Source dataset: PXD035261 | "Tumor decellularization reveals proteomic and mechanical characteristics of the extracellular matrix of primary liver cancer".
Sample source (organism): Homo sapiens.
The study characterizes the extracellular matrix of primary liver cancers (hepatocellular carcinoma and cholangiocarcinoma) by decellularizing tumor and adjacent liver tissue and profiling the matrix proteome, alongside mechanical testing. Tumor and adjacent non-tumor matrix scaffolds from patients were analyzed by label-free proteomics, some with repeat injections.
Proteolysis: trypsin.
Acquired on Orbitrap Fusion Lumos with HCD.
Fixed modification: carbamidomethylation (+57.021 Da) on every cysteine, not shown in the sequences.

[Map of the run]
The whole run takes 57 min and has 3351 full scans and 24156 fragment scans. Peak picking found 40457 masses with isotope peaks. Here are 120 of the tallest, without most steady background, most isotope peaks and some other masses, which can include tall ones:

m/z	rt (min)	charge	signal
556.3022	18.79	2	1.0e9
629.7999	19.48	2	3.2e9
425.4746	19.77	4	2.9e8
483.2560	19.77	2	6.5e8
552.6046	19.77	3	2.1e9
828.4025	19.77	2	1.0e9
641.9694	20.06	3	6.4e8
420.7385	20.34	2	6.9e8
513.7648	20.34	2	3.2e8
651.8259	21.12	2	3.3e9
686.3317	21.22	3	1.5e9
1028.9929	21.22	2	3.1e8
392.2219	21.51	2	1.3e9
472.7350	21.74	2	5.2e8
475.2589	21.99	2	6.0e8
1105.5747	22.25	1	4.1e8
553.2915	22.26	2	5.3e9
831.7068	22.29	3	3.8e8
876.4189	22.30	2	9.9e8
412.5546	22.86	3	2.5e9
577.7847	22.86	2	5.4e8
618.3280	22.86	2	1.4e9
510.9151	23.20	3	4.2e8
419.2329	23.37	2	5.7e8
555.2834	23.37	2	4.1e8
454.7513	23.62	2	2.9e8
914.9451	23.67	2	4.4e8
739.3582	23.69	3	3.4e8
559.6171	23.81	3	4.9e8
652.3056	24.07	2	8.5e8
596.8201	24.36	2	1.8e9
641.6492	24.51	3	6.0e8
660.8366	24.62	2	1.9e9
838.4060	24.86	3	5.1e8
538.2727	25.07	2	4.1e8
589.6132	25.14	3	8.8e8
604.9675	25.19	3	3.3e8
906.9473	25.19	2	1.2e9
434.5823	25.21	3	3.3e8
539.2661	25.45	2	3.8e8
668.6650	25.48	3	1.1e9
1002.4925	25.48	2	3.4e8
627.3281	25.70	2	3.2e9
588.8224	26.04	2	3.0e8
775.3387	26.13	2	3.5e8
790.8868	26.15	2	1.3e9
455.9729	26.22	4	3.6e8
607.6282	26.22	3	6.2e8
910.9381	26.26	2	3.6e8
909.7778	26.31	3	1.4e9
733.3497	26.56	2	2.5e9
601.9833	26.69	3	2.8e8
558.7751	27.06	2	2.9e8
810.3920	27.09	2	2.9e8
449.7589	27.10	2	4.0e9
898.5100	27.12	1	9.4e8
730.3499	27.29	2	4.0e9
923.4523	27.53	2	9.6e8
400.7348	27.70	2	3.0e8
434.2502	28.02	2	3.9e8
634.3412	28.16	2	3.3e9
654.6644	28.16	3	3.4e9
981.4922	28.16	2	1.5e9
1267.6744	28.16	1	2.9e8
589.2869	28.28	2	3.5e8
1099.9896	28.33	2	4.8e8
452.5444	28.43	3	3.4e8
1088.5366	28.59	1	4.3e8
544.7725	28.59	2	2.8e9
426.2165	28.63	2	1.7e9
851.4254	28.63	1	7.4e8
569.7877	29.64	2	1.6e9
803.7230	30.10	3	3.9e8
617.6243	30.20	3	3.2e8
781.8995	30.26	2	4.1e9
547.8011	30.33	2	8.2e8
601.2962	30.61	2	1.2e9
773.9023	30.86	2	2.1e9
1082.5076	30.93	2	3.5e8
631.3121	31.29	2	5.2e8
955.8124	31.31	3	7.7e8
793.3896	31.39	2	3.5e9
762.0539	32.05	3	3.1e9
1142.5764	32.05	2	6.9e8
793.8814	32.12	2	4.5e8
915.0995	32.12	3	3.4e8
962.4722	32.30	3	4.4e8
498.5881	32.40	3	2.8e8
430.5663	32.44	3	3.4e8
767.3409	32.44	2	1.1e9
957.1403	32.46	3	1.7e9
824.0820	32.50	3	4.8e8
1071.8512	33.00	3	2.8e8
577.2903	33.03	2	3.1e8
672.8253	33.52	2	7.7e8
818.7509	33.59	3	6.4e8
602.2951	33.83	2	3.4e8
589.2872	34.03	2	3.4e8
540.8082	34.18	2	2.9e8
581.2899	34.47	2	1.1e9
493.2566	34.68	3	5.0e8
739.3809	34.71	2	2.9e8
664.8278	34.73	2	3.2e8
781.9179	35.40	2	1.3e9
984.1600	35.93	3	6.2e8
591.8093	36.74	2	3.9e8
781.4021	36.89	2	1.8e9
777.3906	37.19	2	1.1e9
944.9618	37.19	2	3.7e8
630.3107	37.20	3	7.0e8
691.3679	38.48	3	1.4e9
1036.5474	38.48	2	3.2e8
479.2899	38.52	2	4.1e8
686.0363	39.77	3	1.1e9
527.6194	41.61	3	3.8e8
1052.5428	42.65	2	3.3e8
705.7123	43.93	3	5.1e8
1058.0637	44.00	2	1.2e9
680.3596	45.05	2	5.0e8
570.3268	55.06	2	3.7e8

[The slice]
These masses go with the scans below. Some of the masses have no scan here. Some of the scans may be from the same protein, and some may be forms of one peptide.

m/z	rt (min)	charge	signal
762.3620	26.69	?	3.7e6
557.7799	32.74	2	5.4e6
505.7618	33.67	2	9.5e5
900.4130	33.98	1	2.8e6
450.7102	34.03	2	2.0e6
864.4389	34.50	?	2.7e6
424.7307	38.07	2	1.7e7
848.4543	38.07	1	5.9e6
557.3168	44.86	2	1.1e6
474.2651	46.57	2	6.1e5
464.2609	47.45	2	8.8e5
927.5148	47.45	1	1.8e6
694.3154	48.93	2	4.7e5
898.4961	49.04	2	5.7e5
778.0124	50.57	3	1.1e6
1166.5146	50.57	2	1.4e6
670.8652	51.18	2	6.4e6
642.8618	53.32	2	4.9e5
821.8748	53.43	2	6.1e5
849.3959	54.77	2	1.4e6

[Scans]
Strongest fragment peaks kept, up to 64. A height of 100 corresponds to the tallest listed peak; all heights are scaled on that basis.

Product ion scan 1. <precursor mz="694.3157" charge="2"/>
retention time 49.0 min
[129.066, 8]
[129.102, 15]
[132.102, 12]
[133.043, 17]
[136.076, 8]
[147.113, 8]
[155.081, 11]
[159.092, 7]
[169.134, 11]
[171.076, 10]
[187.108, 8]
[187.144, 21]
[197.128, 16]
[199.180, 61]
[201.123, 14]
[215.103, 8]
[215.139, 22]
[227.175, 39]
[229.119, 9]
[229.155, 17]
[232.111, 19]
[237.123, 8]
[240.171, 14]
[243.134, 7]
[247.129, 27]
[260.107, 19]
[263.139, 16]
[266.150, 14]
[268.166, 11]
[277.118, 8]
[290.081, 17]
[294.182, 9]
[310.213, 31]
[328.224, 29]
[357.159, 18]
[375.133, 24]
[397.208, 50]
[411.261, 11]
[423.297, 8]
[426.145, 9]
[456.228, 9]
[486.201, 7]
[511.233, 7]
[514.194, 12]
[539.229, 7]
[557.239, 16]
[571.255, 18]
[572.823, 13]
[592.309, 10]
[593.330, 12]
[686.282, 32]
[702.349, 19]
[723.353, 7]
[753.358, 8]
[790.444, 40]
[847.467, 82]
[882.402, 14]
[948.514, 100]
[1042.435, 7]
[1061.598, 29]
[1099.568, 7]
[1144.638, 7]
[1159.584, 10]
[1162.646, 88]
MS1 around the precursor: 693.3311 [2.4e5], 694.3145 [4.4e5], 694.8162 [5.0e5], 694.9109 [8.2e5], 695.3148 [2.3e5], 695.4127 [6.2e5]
Ranking:
- ECPGIEPVCVDL, 0.90
Source protein: L-xylulose reductase (DCXR, Q7Z4W1)
Fragment matches:
y1	132.102
immonium C(cam)	133.043
y2-H2O	229.119
y2	247.129
b2	290.081
b4-H2O	426.145
b5-H2O	539.229
b5	557.239
b6	686.282
y6	702.349
b8	882.402
b9	1042.435

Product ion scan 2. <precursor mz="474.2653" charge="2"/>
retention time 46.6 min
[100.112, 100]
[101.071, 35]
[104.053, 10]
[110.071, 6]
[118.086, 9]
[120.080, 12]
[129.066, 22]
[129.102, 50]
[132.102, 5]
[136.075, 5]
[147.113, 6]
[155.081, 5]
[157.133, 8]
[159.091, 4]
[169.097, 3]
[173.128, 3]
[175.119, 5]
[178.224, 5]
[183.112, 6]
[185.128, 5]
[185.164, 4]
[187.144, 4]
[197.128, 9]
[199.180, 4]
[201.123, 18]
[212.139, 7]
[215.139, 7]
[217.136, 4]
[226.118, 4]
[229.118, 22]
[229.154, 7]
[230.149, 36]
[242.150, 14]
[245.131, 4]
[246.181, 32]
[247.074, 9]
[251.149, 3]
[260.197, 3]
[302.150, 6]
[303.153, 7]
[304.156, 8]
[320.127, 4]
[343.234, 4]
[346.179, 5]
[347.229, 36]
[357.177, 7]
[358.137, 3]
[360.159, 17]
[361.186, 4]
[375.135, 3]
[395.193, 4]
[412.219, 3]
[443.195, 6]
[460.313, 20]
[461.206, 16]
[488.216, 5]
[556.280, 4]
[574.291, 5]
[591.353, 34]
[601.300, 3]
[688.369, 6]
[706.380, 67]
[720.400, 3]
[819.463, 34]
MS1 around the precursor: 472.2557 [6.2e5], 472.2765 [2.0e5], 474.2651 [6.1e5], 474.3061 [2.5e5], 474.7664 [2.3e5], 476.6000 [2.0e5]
Ranking:
- GALDMLTKV, 0.99
Source protein: L-xylulose reductase (DCXR, Q7Z4W1)
Fragment matches:
a2	101.071
immonium M	104.053
y1	118.086
b2	129.066
int(AL-CO)	157.133
int(AL)	185.128
int(LT-CO)	187.144
int(LT-H2O)	197.128
int(LD-CO)	201.123
int(TK-H2O)	212.139
int(LT)	215.139
int(ML-CO)	217.136
int(LD)	229.118
y2-NH3	229.154
int(TK)	230.149
b3	242.150
int(ML)	245.131
y2	246.181
int(DM)	247.074
int(LTK)	343.234
int(MLT)	346.179
y3	347.229
b4	357.177
int(LDM)	360.159
y4	460.313
int(DMLT)	461.206
b5	488.216
y5	591.353
b6	601.300
y6-H2O	688.369
y6	706.380
y7	819.463

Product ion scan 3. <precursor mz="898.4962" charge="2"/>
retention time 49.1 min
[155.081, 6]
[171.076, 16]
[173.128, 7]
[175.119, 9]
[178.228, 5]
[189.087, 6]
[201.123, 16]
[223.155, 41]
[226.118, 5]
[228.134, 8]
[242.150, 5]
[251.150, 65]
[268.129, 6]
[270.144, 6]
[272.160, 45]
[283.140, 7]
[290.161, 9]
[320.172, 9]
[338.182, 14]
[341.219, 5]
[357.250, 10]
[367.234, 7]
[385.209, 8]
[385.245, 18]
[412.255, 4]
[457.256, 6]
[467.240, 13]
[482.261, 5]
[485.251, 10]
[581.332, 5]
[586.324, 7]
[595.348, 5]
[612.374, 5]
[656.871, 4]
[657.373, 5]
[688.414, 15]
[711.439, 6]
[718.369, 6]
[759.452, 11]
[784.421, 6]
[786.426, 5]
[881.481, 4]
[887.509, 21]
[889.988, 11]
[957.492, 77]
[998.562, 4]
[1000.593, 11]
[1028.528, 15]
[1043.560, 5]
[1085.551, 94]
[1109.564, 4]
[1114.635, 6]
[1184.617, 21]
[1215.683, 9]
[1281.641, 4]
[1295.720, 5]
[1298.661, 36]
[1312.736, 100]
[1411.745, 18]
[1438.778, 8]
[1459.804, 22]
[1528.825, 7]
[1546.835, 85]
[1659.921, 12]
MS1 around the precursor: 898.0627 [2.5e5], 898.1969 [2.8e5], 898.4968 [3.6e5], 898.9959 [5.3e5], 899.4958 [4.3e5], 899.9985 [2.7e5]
Ranking:
- SLAILNVGAPAAGMNAAVR, 0.99
Source protein: ATP-dependent 6-phosphofructokinase, liver type (PFKL, P17858)
Fragment matches:
a2	173.128
y1	175.119
b2	201.123
int(GAP)	226.118
int(VGA)	228.134
int(AAV)	242.150
b3	272.160
int(ILN)	341.219
a4	357.250
b4-H2O	367.234
b4	385.245
int(AILN)	412.255
b6-NH3	595.348
b6	612.374
b7	711.439
y7	718.369
parent-NH3²⁺	889.988
y10	957.492
y11	1028.528
y12	1085.551
y13	1184.617
y14-NH3	1281.641
y14	1298.661
y15	1411.745

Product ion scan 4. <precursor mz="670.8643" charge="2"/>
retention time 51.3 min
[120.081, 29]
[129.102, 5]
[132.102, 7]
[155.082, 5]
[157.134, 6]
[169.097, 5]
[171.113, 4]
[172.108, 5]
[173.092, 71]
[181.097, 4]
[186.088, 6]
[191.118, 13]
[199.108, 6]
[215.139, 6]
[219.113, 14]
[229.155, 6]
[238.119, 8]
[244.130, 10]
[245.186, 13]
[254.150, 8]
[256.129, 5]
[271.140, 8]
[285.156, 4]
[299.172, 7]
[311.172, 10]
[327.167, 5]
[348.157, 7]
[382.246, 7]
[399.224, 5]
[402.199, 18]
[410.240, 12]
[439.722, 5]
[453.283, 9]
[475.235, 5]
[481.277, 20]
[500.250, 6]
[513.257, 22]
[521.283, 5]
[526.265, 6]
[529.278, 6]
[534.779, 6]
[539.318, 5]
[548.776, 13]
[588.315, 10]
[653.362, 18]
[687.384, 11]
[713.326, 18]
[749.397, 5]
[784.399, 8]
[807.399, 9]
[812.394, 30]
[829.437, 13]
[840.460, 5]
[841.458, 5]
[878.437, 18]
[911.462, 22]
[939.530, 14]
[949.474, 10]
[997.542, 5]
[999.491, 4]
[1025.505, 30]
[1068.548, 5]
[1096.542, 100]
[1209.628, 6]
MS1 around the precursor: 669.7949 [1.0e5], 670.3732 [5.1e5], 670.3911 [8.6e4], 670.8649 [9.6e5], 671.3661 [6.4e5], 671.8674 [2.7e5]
Ranking:
- FAEVEHVVNAIL, 0.99
Source protein: L-xylulose reductase (DCXR, Q7Z4W1)
Fragment matches:
immonium F	120.081
y1	132.102
int(NA)	186.088
a2	191.118
b2	219.113
y2	245.186
int(VNA)	285.156
int(NAI)	299.172
b3	348.157
b9²⁺	513.257
b10²⁺	548.776
b6	713.326
a7	784.399
b7	812.394
b8	911.462
b9	1025.505
a10	1068.548
b10	1096.542
b11	1209.628

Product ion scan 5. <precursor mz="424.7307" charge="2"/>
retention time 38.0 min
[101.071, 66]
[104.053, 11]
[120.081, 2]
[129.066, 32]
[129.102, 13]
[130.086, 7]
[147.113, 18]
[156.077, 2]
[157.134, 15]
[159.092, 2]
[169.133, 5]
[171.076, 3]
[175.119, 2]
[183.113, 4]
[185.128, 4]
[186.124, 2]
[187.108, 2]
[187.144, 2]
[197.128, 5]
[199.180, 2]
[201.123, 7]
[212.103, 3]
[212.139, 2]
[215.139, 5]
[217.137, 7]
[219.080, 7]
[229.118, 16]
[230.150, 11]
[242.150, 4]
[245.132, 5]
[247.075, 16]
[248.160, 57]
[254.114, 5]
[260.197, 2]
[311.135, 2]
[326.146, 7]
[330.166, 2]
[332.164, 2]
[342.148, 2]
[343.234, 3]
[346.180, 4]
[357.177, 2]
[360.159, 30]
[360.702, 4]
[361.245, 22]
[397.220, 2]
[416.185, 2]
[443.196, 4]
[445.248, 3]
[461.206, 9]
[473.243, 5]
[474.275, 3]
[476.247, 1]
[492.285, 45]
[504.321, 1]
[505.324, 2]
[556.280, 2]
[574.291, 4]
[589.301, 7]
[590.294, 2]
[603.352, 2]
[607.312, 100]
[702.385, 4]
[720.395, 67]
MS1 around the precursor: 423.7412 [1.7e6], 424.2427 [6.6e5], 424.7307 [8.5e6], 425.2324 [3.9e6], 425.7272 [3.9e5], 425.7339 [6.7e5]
Against scan 2, this peptide measures about 99.07 Da lighter. The peaks in common include scan 2's b2, b3 and b4. Shifted by that mass: scan 2's y2 to 147.113 (y1 here), y3 to 248.160 (y2 here), y4 to 361.245 (y3 here), y5 to 492.285 (y4 here), y6 to 607.312 (y5 here).
Ranking:
- GALDMLTK, 0.99
Source protein: L-xylulose reductase (DCXR, Q7Z4W1)
Fragment matches:
a2	101.071
immonium M	104.053
b2	129.066
y1-H2O	129.102
y1-NH3	130.086
y1	147.113
int(AL-CO)	157.134
int(AL)	185.128
int(LT-CO)	187.144
int(LT-H2O)	197.128
int(LD-CO)	201.123
int(LT)	215.139
int(ML-CO)	217.137
int(DM-CO)	219.080
int(LD)	229.118
y2-H2O	230.150
b3	242.150
int(ML)	245.132
int(DM)	247.075
y2	248.160
y3-H2O	343.234
int(MLT)	346.180
b4	357.177
int(LDM)	360.159
y6²⁺	360.702
y3	361.245
int(DMLT)	461.206
int(LDML)	473.243
y4-H2O	474.275
y4	492.285
y5-H2O	589.301
y5	607.312
y6-H2O	702.385
y6	720.395

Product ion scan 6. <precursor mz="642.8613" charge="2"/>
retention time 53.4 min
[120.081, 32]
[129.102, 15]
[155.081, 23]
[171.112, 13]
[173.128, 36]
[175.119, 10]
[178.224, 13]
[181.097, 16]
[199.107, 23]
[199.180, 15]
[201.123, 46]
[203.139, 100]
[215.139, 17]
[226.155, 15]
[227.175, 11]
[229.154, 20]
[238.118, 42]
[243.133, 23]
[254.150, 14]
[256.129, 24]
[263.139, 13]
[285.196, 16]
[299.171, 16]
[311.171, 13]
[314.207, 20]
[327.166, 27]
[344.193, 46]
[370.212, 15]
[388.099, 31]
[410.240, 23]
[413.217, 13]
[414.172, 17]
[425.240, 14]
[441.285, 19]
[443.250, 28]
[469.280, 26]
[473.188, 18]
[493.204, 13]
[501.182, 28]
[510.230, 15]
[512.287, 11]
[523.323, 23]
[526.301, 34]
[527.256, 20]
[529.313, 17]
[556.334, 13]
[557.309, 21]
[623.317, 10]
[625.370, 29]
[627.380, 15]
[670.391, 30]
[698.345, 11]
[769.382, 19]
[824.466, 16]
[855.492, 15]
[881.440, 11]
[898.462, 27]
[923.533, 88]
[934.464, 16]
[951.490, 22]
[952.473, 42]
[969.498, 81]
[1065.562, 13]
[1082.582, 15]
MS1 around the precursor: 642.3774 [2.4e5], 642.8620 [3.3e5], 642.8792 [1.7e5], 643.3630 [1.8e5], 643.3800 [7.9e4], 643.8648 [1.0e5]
Ranking:
- SLLELGGNNAIIA, 0.99
Source protein: Alpha-aminoadipic semialdehyde dehydrogenase (ALDH7A1, P49419)
Fragment matches:
a2	173.128
b2	201.123
y2	203.139
int(NAI)	299.171
b3	314.207
int(NNAI)	413.217
b4-H2O	425.240
b4	443.250
b5	556.334
b9-NH3	881.440
b9	898.462
b10-H2O	951.490
b10-NH3	952.473
b10	969.498
b11-NH3	1065.562
b11	1082.582

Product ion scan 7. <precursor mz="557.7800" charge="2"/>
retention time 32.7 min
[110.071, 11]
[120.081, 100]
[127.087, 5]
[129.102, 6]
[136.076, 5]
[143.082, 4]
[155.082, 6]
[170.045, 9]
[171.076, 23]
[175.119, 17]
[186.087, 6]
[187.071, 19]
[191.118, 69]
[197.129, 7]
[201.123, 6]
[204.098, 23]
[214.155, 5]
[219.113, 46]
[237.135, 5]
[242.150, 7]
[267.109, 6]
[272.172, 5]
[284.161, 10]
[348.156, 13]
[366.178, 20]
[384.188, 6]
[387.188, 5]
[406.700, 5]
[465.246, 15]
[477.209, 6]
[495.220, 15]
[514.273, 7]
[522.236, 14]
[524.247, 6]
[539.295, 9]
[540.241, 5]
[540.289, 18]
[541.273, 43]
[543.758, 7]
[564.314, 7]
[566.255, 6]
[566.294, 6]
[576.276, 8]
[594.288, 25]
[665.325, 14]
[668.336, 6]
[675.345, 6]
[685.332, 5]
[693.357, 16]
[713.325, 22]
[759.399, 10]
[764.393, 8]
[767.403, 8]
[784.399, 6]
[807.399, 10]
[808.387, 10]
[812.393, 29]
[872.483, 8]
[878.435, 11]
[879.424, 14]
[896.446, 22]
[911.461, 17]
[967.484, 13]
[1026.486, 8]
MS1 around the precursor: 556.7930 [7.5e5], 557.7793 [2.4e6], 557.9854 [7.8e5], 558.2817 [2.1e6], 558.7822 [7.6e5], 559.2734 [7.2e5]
Relative to scan 4, the neutral mass is about 226.17 Da lighter. The peaks in common include that scan's b2, b3, b6, b7 and b8.
Ranking:
- FAEVEHVVNA, 0.99
Source protein: L-xylulose reductase (DCXR, Q7Z4W1)
Fragment matches:
immonium H	110.071
immonium F	120.081
y2-H2O	186.087
y2-NH3	187.071
a2	191.118
y2	204.098
b2	219.113
int(HV)	237.135
int(EH)	267.109
b3	348.156
int(VEH)	366.178
b7²⁺	406.700
int(VEHV)	465.246
int(EVEH)	495.220
y5	539.295
y6	668.336
a6	685.332
b6	713.325
y7	767.403
a7	784.399
b7	812.393
y8-H2O	878.435
y8-NH3	879.424
y8	896.446
b8	911.461
y9	967.484

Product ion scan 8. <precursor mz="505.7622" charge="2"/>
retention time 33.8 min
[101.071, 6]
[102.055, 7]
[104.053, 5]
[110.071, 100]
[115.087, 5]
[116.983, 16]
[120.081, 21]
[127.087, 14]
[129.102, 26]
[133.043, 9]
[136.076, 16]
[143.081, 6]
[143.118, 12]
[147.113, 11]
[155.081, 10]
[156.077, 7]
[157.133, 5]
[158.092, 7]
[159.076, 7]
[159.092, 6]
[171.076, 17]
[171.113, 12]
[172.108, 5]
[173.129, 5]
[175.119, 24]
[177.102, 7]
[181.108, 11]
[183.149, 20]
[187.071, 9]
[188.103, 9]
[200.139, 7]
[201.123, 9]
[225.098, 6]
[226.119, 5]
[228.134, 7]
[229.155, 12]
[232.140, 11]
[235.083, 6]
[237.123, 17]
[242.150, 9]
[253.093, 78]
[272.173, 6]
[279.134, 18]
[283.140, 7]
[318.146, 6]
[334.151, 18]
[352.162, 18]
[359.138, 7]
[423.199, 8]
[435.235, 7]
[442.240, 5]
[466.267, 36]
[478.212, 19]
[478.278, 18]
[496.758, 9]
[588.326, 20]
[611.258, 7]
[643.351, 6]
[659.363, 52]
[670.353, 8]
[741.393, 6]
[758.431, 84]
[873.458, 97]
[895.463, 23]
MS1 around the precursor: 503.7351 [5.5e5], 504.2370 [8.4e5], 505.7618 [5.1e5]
Ranking:
- HDVAGWLGR, 0.99
Source protein: ATP-dependent 6-phosphofructokinase, liver type (PFKL, P17858)
Fragment matches:
immonium H	110.071
int(VA-CO)	143.118
y1-NH3	158.092
immonium W	159.092
int(VA)	171.113
y1	175.119
a2	225.098
int(VAG)	228.134
y2	232.140
b2-H2O	235.083
b2	253.093
b3-H2O	334.151
b3	352.162
b4	423.199
parent-H2O²⁺	496.758
y5	588.326
y6	659.363
y7	758.431
y8	873.458

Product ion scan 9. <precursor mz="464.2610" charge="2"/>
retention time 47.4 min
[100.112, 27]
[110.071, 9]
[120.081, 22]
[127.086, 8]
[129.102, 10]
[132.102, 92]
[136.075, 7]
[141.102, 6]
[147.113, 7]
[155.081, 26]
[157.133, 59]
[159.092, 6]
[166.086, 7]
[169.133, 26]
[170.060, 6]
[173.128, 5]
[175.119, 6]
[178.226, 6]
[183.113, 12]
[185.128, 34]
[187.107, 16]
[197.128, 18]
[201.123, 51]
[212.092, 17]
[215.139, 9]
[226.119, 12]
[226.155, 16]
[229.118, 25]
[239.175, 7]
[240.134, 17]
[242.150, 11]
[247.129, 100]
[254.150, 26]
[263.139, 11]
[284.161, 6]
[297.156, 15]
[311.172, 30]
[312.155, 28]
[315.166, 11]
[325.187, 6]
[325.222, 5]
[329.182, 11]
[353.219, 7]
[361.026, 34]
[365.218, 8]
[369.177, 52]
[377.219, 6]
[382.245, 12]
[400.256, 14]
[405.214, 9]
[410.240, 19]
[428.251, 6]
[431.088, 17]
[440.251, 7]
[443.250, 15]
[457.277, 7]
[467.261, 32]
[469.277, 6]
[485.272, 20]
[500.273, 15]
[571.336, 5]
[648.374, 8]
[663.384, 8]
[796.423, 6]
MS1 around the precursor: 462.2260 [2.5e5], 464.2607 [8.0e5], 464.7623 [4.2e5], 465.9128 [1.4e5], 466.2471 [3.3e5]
Ranking:
- ALGSVGPVDL, 0.99
Source protein: L-xylulose reductase (DCXR, Q7Z4W1)
Fragment matches:
int(GP-CO)	127.086
y1	132.102
int(GP)	155.081
a2	157.133
int(PV-CO)	169.133
b2	185.128
int(SV)	187.107
int(PV)	197.128
y2-H2O	229.118
b3	242.150
y2	247.129
int(VGP)	254.150
b4-H2O	311.172
int(PVD)	312.155
b4	329.182
int(VGPV)	353.219
int(GPVD)	369.177
a5	400.256
b5-H2O	410.240
b5	428.251
y4	443.250
a6	457.277
b6-H2O	467.261
b6	485.272
y5	500.273
b8-H2O	663.384
b9	796.423

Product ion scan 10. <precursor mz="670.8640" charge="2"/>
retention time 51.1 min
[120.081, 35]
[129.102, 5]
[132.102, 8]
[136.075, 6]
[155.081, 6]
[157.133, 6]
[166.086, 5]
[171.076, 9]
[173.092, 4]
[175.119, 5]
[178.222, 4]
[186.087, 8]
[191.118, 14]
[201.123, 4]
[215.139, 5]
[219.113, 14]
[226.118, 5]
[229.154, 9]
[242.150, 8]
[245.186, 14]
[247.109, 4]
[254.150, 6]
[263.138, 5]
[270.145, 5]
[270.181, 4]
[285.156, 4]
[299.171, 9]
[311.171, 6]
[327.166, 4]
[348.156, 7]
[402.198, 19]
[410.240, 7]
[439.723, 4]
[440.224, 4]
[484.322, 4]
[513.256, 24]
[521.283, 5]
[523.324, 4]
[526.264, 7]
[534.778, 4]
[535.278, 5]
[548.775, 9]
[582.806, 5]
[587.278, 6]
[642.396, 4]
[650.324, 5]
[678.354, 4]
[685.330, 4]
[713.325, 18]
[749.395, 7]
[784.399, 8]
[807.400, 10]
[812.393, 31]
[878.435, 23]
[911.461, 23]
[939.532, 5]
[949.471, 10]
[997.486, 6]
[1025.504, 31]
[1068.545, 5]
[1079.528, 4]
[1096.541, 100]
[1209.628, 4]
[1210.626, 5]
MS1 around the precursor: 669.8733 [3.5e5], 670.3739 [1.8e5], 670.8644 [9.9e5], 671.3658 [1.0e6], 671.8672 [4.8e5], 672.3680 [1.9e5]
Same precursor as scan 4 and at about the same time. Shared peaks include scan 4's b8, b9, b9²⁺, b10, b10²⁺, b11, y1 and y2.
Ranking:
- FAEVEHVVNAIL, 0.99
Source protein: L-xylulose reductase (DCXR, Q7Z4W1)
Fragment matches:
immonium F	120.081
y1	132.102
int(NA)	186.087
a2	191.118
b2	219.113
y2	245.186
int(VNA)	285.156
int(NAI)	299.171
b3	348.156
b9²⁺	513.256
b10²⁺	548.775
a6	685.330
b6	713.325
a7	784.399
b7	812.393
b8	911.461
b9	1025.504
a10	1068.545
b10	1096.541
b11	1209.628
b11 13C	1210.626

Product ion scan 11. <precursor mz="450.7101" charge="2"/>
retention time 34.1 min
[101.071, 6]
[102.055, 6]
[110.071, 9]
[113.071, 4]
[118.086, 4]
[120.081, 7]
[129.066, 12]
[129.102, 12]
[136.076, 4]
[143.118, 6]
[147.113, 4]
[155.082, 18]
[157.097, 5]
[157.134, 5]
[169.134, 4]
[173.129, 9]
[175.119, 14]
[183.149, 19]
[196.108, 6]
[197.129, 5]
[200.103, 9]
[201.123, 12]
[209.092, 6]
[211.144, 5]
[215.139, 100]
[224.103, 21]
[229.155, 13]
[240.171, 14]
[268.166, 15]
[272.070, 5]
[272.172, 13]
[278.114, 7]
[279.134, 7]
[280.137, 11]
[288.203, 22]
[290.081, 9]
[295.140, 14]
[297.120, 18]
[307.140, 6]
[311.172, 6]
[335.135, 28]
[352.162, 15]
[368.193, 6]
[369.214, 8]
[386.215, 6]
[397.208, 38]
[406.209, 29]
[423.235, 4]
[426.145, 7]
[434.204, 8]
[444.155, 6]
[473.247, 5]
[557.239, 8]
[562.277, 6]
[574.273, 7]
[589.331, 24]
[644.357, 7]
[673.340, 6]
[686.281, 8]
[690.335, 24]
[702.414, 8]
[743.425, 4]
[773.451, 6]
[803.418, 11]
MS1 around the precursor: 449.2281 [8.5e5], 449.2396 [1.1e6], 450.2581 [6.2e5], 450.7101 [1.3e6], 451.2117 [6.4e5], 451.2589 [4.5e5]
Compared with scan 1, the neutral mass is about 487.21 Da lighter. Shared peaks include scan 1's b2, b5 and b6. Moved by the same mass: that scan's y6 to 215.139 (y2 here).
Ranking:
- ECPGIEPV, 0.98
Source protein: L-xylulose reductase (DCXR, Q7Z4W1)
Fragment matches:
a1	102.055
y1	118.086
y2-H2O	197.129
y2	215.139
int(PGI)	268.166
b2-H2O	272.070
b2	290.081
int(PGIE)	397.208
b4-H2O	426.145
b4	444.155
b5	557.239
b6	686.281

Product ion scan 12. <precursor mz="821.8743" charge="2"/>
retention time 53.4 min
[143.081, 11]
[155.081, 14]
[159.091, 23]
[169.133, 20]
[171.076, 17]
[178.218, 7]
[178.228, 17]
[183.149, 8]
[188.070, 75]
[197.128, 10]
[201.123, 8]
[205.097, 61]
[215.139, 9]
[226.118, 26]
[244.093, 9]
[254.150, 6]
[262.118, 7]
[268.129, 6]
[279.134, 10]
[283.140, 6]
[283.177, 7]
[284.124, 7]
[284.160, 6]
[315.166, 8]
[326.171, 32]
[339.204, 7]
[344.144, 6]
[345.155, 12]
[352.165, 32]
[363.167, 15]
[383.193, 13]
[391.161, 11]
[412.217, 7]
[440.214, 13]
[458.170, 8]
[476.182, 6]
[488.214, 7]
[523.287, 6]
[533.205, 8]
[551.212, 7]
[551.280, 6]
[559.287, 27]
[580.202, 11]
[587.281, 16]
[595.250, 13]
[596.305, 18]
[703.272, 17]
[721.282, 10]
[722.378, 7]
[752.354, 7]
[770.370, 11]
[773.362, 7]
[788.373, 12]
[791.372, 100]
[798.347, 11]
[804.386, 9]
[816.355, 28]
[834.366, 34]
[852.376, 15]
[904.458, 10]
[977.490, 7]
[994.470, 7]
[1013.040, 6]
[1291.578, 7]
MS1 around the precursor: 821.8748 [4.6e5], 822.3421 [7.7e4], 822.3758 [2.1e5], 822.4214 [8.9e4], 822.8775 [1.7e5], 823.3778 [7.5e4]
Ranking:
- SGM(ox)TTGSTLPVEGGFW, 0.90
Source protein: L-xylulose reductase (DCXR, Q7Z4W1)
Fragment matches:
immonium W	159.091
y1	205.097
int(EGG)	244.093
int(GGF)	262.118
int(PVE)	326.171
y2	352.165
int(PVEG)	383.193
int(EGGF)	391.161
int(PVEGG)	440.214
b5-H2O	476.182
b6-H2O	533.205
b6	551.212
int(PVEGGF)	587.281
y5	595.250
b8-H2O	721.282
y7-H2O	773.362
b9-CH4SO	788.373
y7	791.372
b9-H2O	834.366
b9	852.376
y8	904.458
b14	1291.578

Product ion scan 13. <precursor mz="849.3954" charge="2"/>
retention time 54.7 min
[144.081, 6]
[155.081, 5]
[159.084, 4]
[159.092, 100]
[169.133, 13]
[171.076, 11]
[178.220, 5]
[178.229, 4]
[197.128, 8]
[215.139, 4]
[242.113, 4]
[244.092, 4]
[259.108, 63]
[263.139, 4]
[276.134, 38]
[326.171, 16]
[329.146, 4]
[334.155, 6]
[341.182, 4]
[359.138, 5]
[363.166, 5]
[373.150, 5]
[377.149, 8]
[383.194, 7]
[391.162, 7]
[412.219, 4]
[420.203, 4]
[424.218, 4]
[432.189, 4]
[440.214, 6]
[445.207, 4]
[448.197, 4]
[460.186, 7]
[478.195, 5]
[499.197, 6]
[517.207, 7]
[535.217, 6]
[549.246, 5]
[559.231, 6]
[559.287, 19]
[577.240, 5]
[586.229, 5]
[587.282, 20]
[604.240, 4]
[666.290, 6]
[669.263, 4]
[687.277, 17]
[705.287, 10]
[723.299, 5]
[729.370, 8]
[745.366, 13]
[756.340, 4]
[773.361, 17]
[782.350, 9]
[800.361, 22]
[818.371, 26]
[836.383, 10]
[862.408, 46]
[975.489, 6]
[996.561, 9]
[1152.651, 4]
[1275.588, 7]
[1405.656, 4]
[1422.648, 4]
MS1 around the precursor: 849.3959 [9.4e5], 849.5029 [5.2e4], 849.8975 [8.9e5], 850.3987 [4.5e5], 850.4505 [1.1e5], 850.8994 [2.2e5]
Ranking:
- SGMTTGSTLPVEGGFWA, 0.99
Source protein: L-xylulose reductase (DCXR, Q7Z4W1)
Fragment matches:
immonium W	159.092
int(PV-CO)	169.133
int(PV)	197.128
int(TL)	215.139
int(EGG)	244.092
y2	276.134
int(PVE)	326.171
int(FW)	334.155
b4-H2O	359.138
b4	377.149
int(PVEG)	383.194
int(GMTT)	391.162
int(PVEGG)	440.214
int(GGFW)	448.197
b5-H2O	460.186
b5	478.195
b6-H2O	517.207
b6	535.217
int(PVEGGF)	587.282
b7-H2O	604.240
y6	666.290
b8-H2O	705.287
b8	723.299
b9-H2O	818.371
b9	836.383
y8	862.408
y9	975.489
b14	1275.588
b15	1422.648

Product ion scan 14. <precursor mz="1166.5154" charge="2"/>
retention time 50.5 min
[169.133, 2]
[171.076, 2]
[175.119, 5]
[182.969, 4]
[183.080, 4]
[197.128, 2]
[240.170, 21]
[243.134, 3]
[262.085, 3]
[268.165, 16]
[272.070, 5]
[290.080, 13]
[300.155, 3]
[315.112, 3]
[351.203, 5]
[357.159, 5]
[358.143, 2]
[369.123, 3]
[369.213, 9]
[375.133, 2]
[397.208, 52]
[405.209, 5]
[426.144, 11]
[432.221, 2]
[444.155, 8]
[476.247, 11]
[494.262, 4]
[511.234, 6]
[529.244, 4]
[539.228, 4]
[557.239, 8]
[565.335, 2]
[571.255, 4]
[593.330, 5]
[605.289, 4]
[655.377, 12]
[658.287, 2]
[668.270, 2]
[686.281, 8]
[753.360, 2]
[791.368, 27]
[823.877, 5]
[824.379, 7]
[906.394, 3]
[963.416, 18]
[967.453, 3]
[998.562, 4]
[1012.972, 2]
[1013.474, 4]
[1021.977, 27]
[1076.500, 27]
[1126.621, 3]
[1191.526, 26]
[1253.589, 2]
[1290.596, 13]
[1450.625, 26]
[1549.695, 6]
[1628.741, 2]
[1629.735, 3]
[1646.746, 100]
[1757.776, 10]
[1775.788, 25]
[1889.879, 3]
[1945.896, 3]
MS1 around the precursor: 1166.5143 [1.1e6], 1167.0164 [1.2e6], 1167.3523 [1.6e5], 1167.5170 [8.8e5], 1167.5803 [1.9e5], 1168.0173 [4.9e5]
Compared with scan 1, the neutral mass is about 944.40 Da heavier. Recurring here: that scan's b2, b5 and b6. Shifted by that mass: scan 1's y1 to 1076.500 (y9 here), y2 to 1191.526 (y10 here), y6 to 1646.746 (y14 here).
Ranking:
- ECPGIEPVCVDLGDWEATER, 0.99
Source protein: L-xylulose reductase (DCXR, Q7Z4W1)
Fragment matches:
int(PV-CO)	169.133
y1	175.119
int(PV)	197.128
int(IE)	243.134
a2	262.085
int(PGI)	268.165
b2-H2O	272.070
b2	290.080
int(GIE)	300.155
int(CPG)	315.112
int(PVC)	357.159
b3-H2O	369.123
int(CVD)	375.133
int(PGIE)	397.208
y3	405.209
b4-H2O	426.144
b4	444.155
y4	476.247
int(PGIEP)	494.262
a5	529.244
b5-H2O	539.228
b5	557.239
int(PVCVD)	571.255
int(PGIEPV)	593.330
y5	605.289
a6	658.287
b6-H2O	668.270
b6	686.281
y6	791.368
y14²⁺	823.877
y14²⁺ 13C	824.379
y7	906.394
y8	963.416
y18-H2O²⁺	1012.972
y18-NH3²⁺	1013.474
y18²⁺	1021.977
y9	1076.500
y10	1191.526
y11	1290.596
y12	1450.625
y13	1549.695
y14-H2O	1628.741
y14-NH3	1629.735
y14	1646.746
y15-H2O	1757.776
y15	1775.788
y17	1945.896

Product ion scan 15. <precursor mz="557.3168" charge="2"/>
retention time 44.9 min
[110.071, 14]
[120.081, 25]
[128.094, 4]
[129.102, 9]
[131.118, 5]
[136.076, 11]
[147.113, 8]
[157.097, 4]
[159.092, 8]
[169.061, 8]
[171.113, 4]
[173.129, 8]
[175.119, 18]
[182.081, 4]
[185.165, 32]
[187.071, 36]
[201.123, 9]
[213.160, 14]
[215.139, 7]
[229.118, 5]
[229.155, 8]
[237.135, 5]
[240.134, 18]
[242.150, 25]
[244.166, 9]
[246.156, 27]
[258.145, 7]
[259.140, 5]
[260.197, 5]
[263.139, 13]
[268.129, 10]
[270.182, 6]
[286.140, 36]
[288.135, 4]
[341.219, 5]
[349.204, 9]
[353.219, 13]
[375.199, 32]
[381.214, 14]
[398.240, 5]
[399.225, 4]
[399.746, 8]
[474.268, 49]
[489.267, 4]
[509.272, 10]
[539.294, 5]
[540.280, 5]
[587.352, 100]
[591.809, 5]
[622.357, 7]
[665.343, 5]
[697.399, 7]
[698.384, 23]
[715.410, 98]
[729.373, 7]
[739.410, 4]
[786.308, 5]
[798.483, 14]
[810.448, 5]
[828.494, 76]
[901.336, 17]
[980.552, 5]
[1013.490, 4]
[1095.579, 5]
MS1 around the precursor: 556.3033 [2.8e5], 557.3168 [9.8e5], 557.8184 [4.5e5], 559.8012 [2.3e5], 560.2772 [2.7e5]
Ranking:
- EGVLQLVEAR, 0.99
Source protein: ATP-dependent 6-phosphofructokinase, liver type (PFKL, P17858)
Fragment matches:
int(GV-CO)	129.102
int(GV)	157.097
b2-H2O	169.061
y1	175.119
int(VL-CO)	185.165
b2	187.071
int(VE-CO)	201.123
int(VL)	213.160
int(VE)	229.118
int(LQ)	242.150
y2	246.156
a3	258.145
b3-H2O	268.129
int(GVL)	270.182
b3	286.140
int(VLQ)	341.219
y6-H2O²⁺	349.204
y3	375.199
b4-H2O	381.214
int(GVLQ)	398.240
b4	399.225
y4	474.268
b5-H2O	509.272
y5	587.352
b6-H2O	622.357
y6-H2O	697.399
y6-NH3	698.384
y6	715.410
y7	828.494

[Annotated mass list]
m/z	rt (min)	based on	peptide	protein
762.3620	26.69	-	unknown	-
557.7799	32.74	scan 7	FAEVEHVVNA	DCXR
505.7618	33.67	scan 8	HDVAGWLGR	PFKL
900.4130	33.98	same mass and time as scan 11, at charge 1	ECPGIEPV	DCXR
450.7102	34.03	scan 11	ECPGIEPV	DCXR
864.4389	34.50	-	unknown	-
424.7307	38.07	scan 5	GALDMLTK	DCXR
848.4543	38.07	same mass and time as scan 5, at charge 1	GALDMLTK	DCXR
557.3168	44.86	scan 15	EGVLQLVEAR	PFKL
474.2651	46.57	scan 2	GALDMLTKV	DCXR
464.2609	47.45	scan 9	ALGSVGPVDL	DCXR
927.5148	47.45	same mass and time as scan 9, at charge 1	ALGSVGPVDL	DCXR
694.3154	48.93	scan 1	ECPGIEPVCVDL	DCXR
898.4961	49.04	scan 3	SLAILNVGAPAAGMNAAVR	PFKL
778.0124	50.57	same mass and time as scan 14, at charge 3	ECPGIEPVCVDLGDWEATER	DCXR
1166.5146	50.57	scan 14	ECPGIEPVCVDLGDWEATER	DCXR
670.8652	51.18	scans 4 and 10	FAEVEHVVNAIL	DCXR
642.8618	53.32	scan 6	SLLELGGNNAIIA	ALDH7A1
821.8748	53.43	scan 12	SGM(ox)TTGSTLPVEGGFW	DCXR
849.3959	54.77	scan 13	SGMTTGSTLPVEGGFWA	DCXR

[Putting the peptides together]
- Scans 1, 2, 4, 5, 7, 9, 10, 11, 12, 13 and 14: 10 peptides of L-xylulose reductase (DCXR, Q7Z4W1). These scans cover residues 50-79, 154-162, 209-220 and 227-243 of its 244 residues.
- Scans 3, 8 and 15: 3 peptides of ATP-dependent 6-phosphofructokinase, liver type (PFKL, P17858). These scans cover residues 401-419, 453-461 and 502-511 of its 780 residues.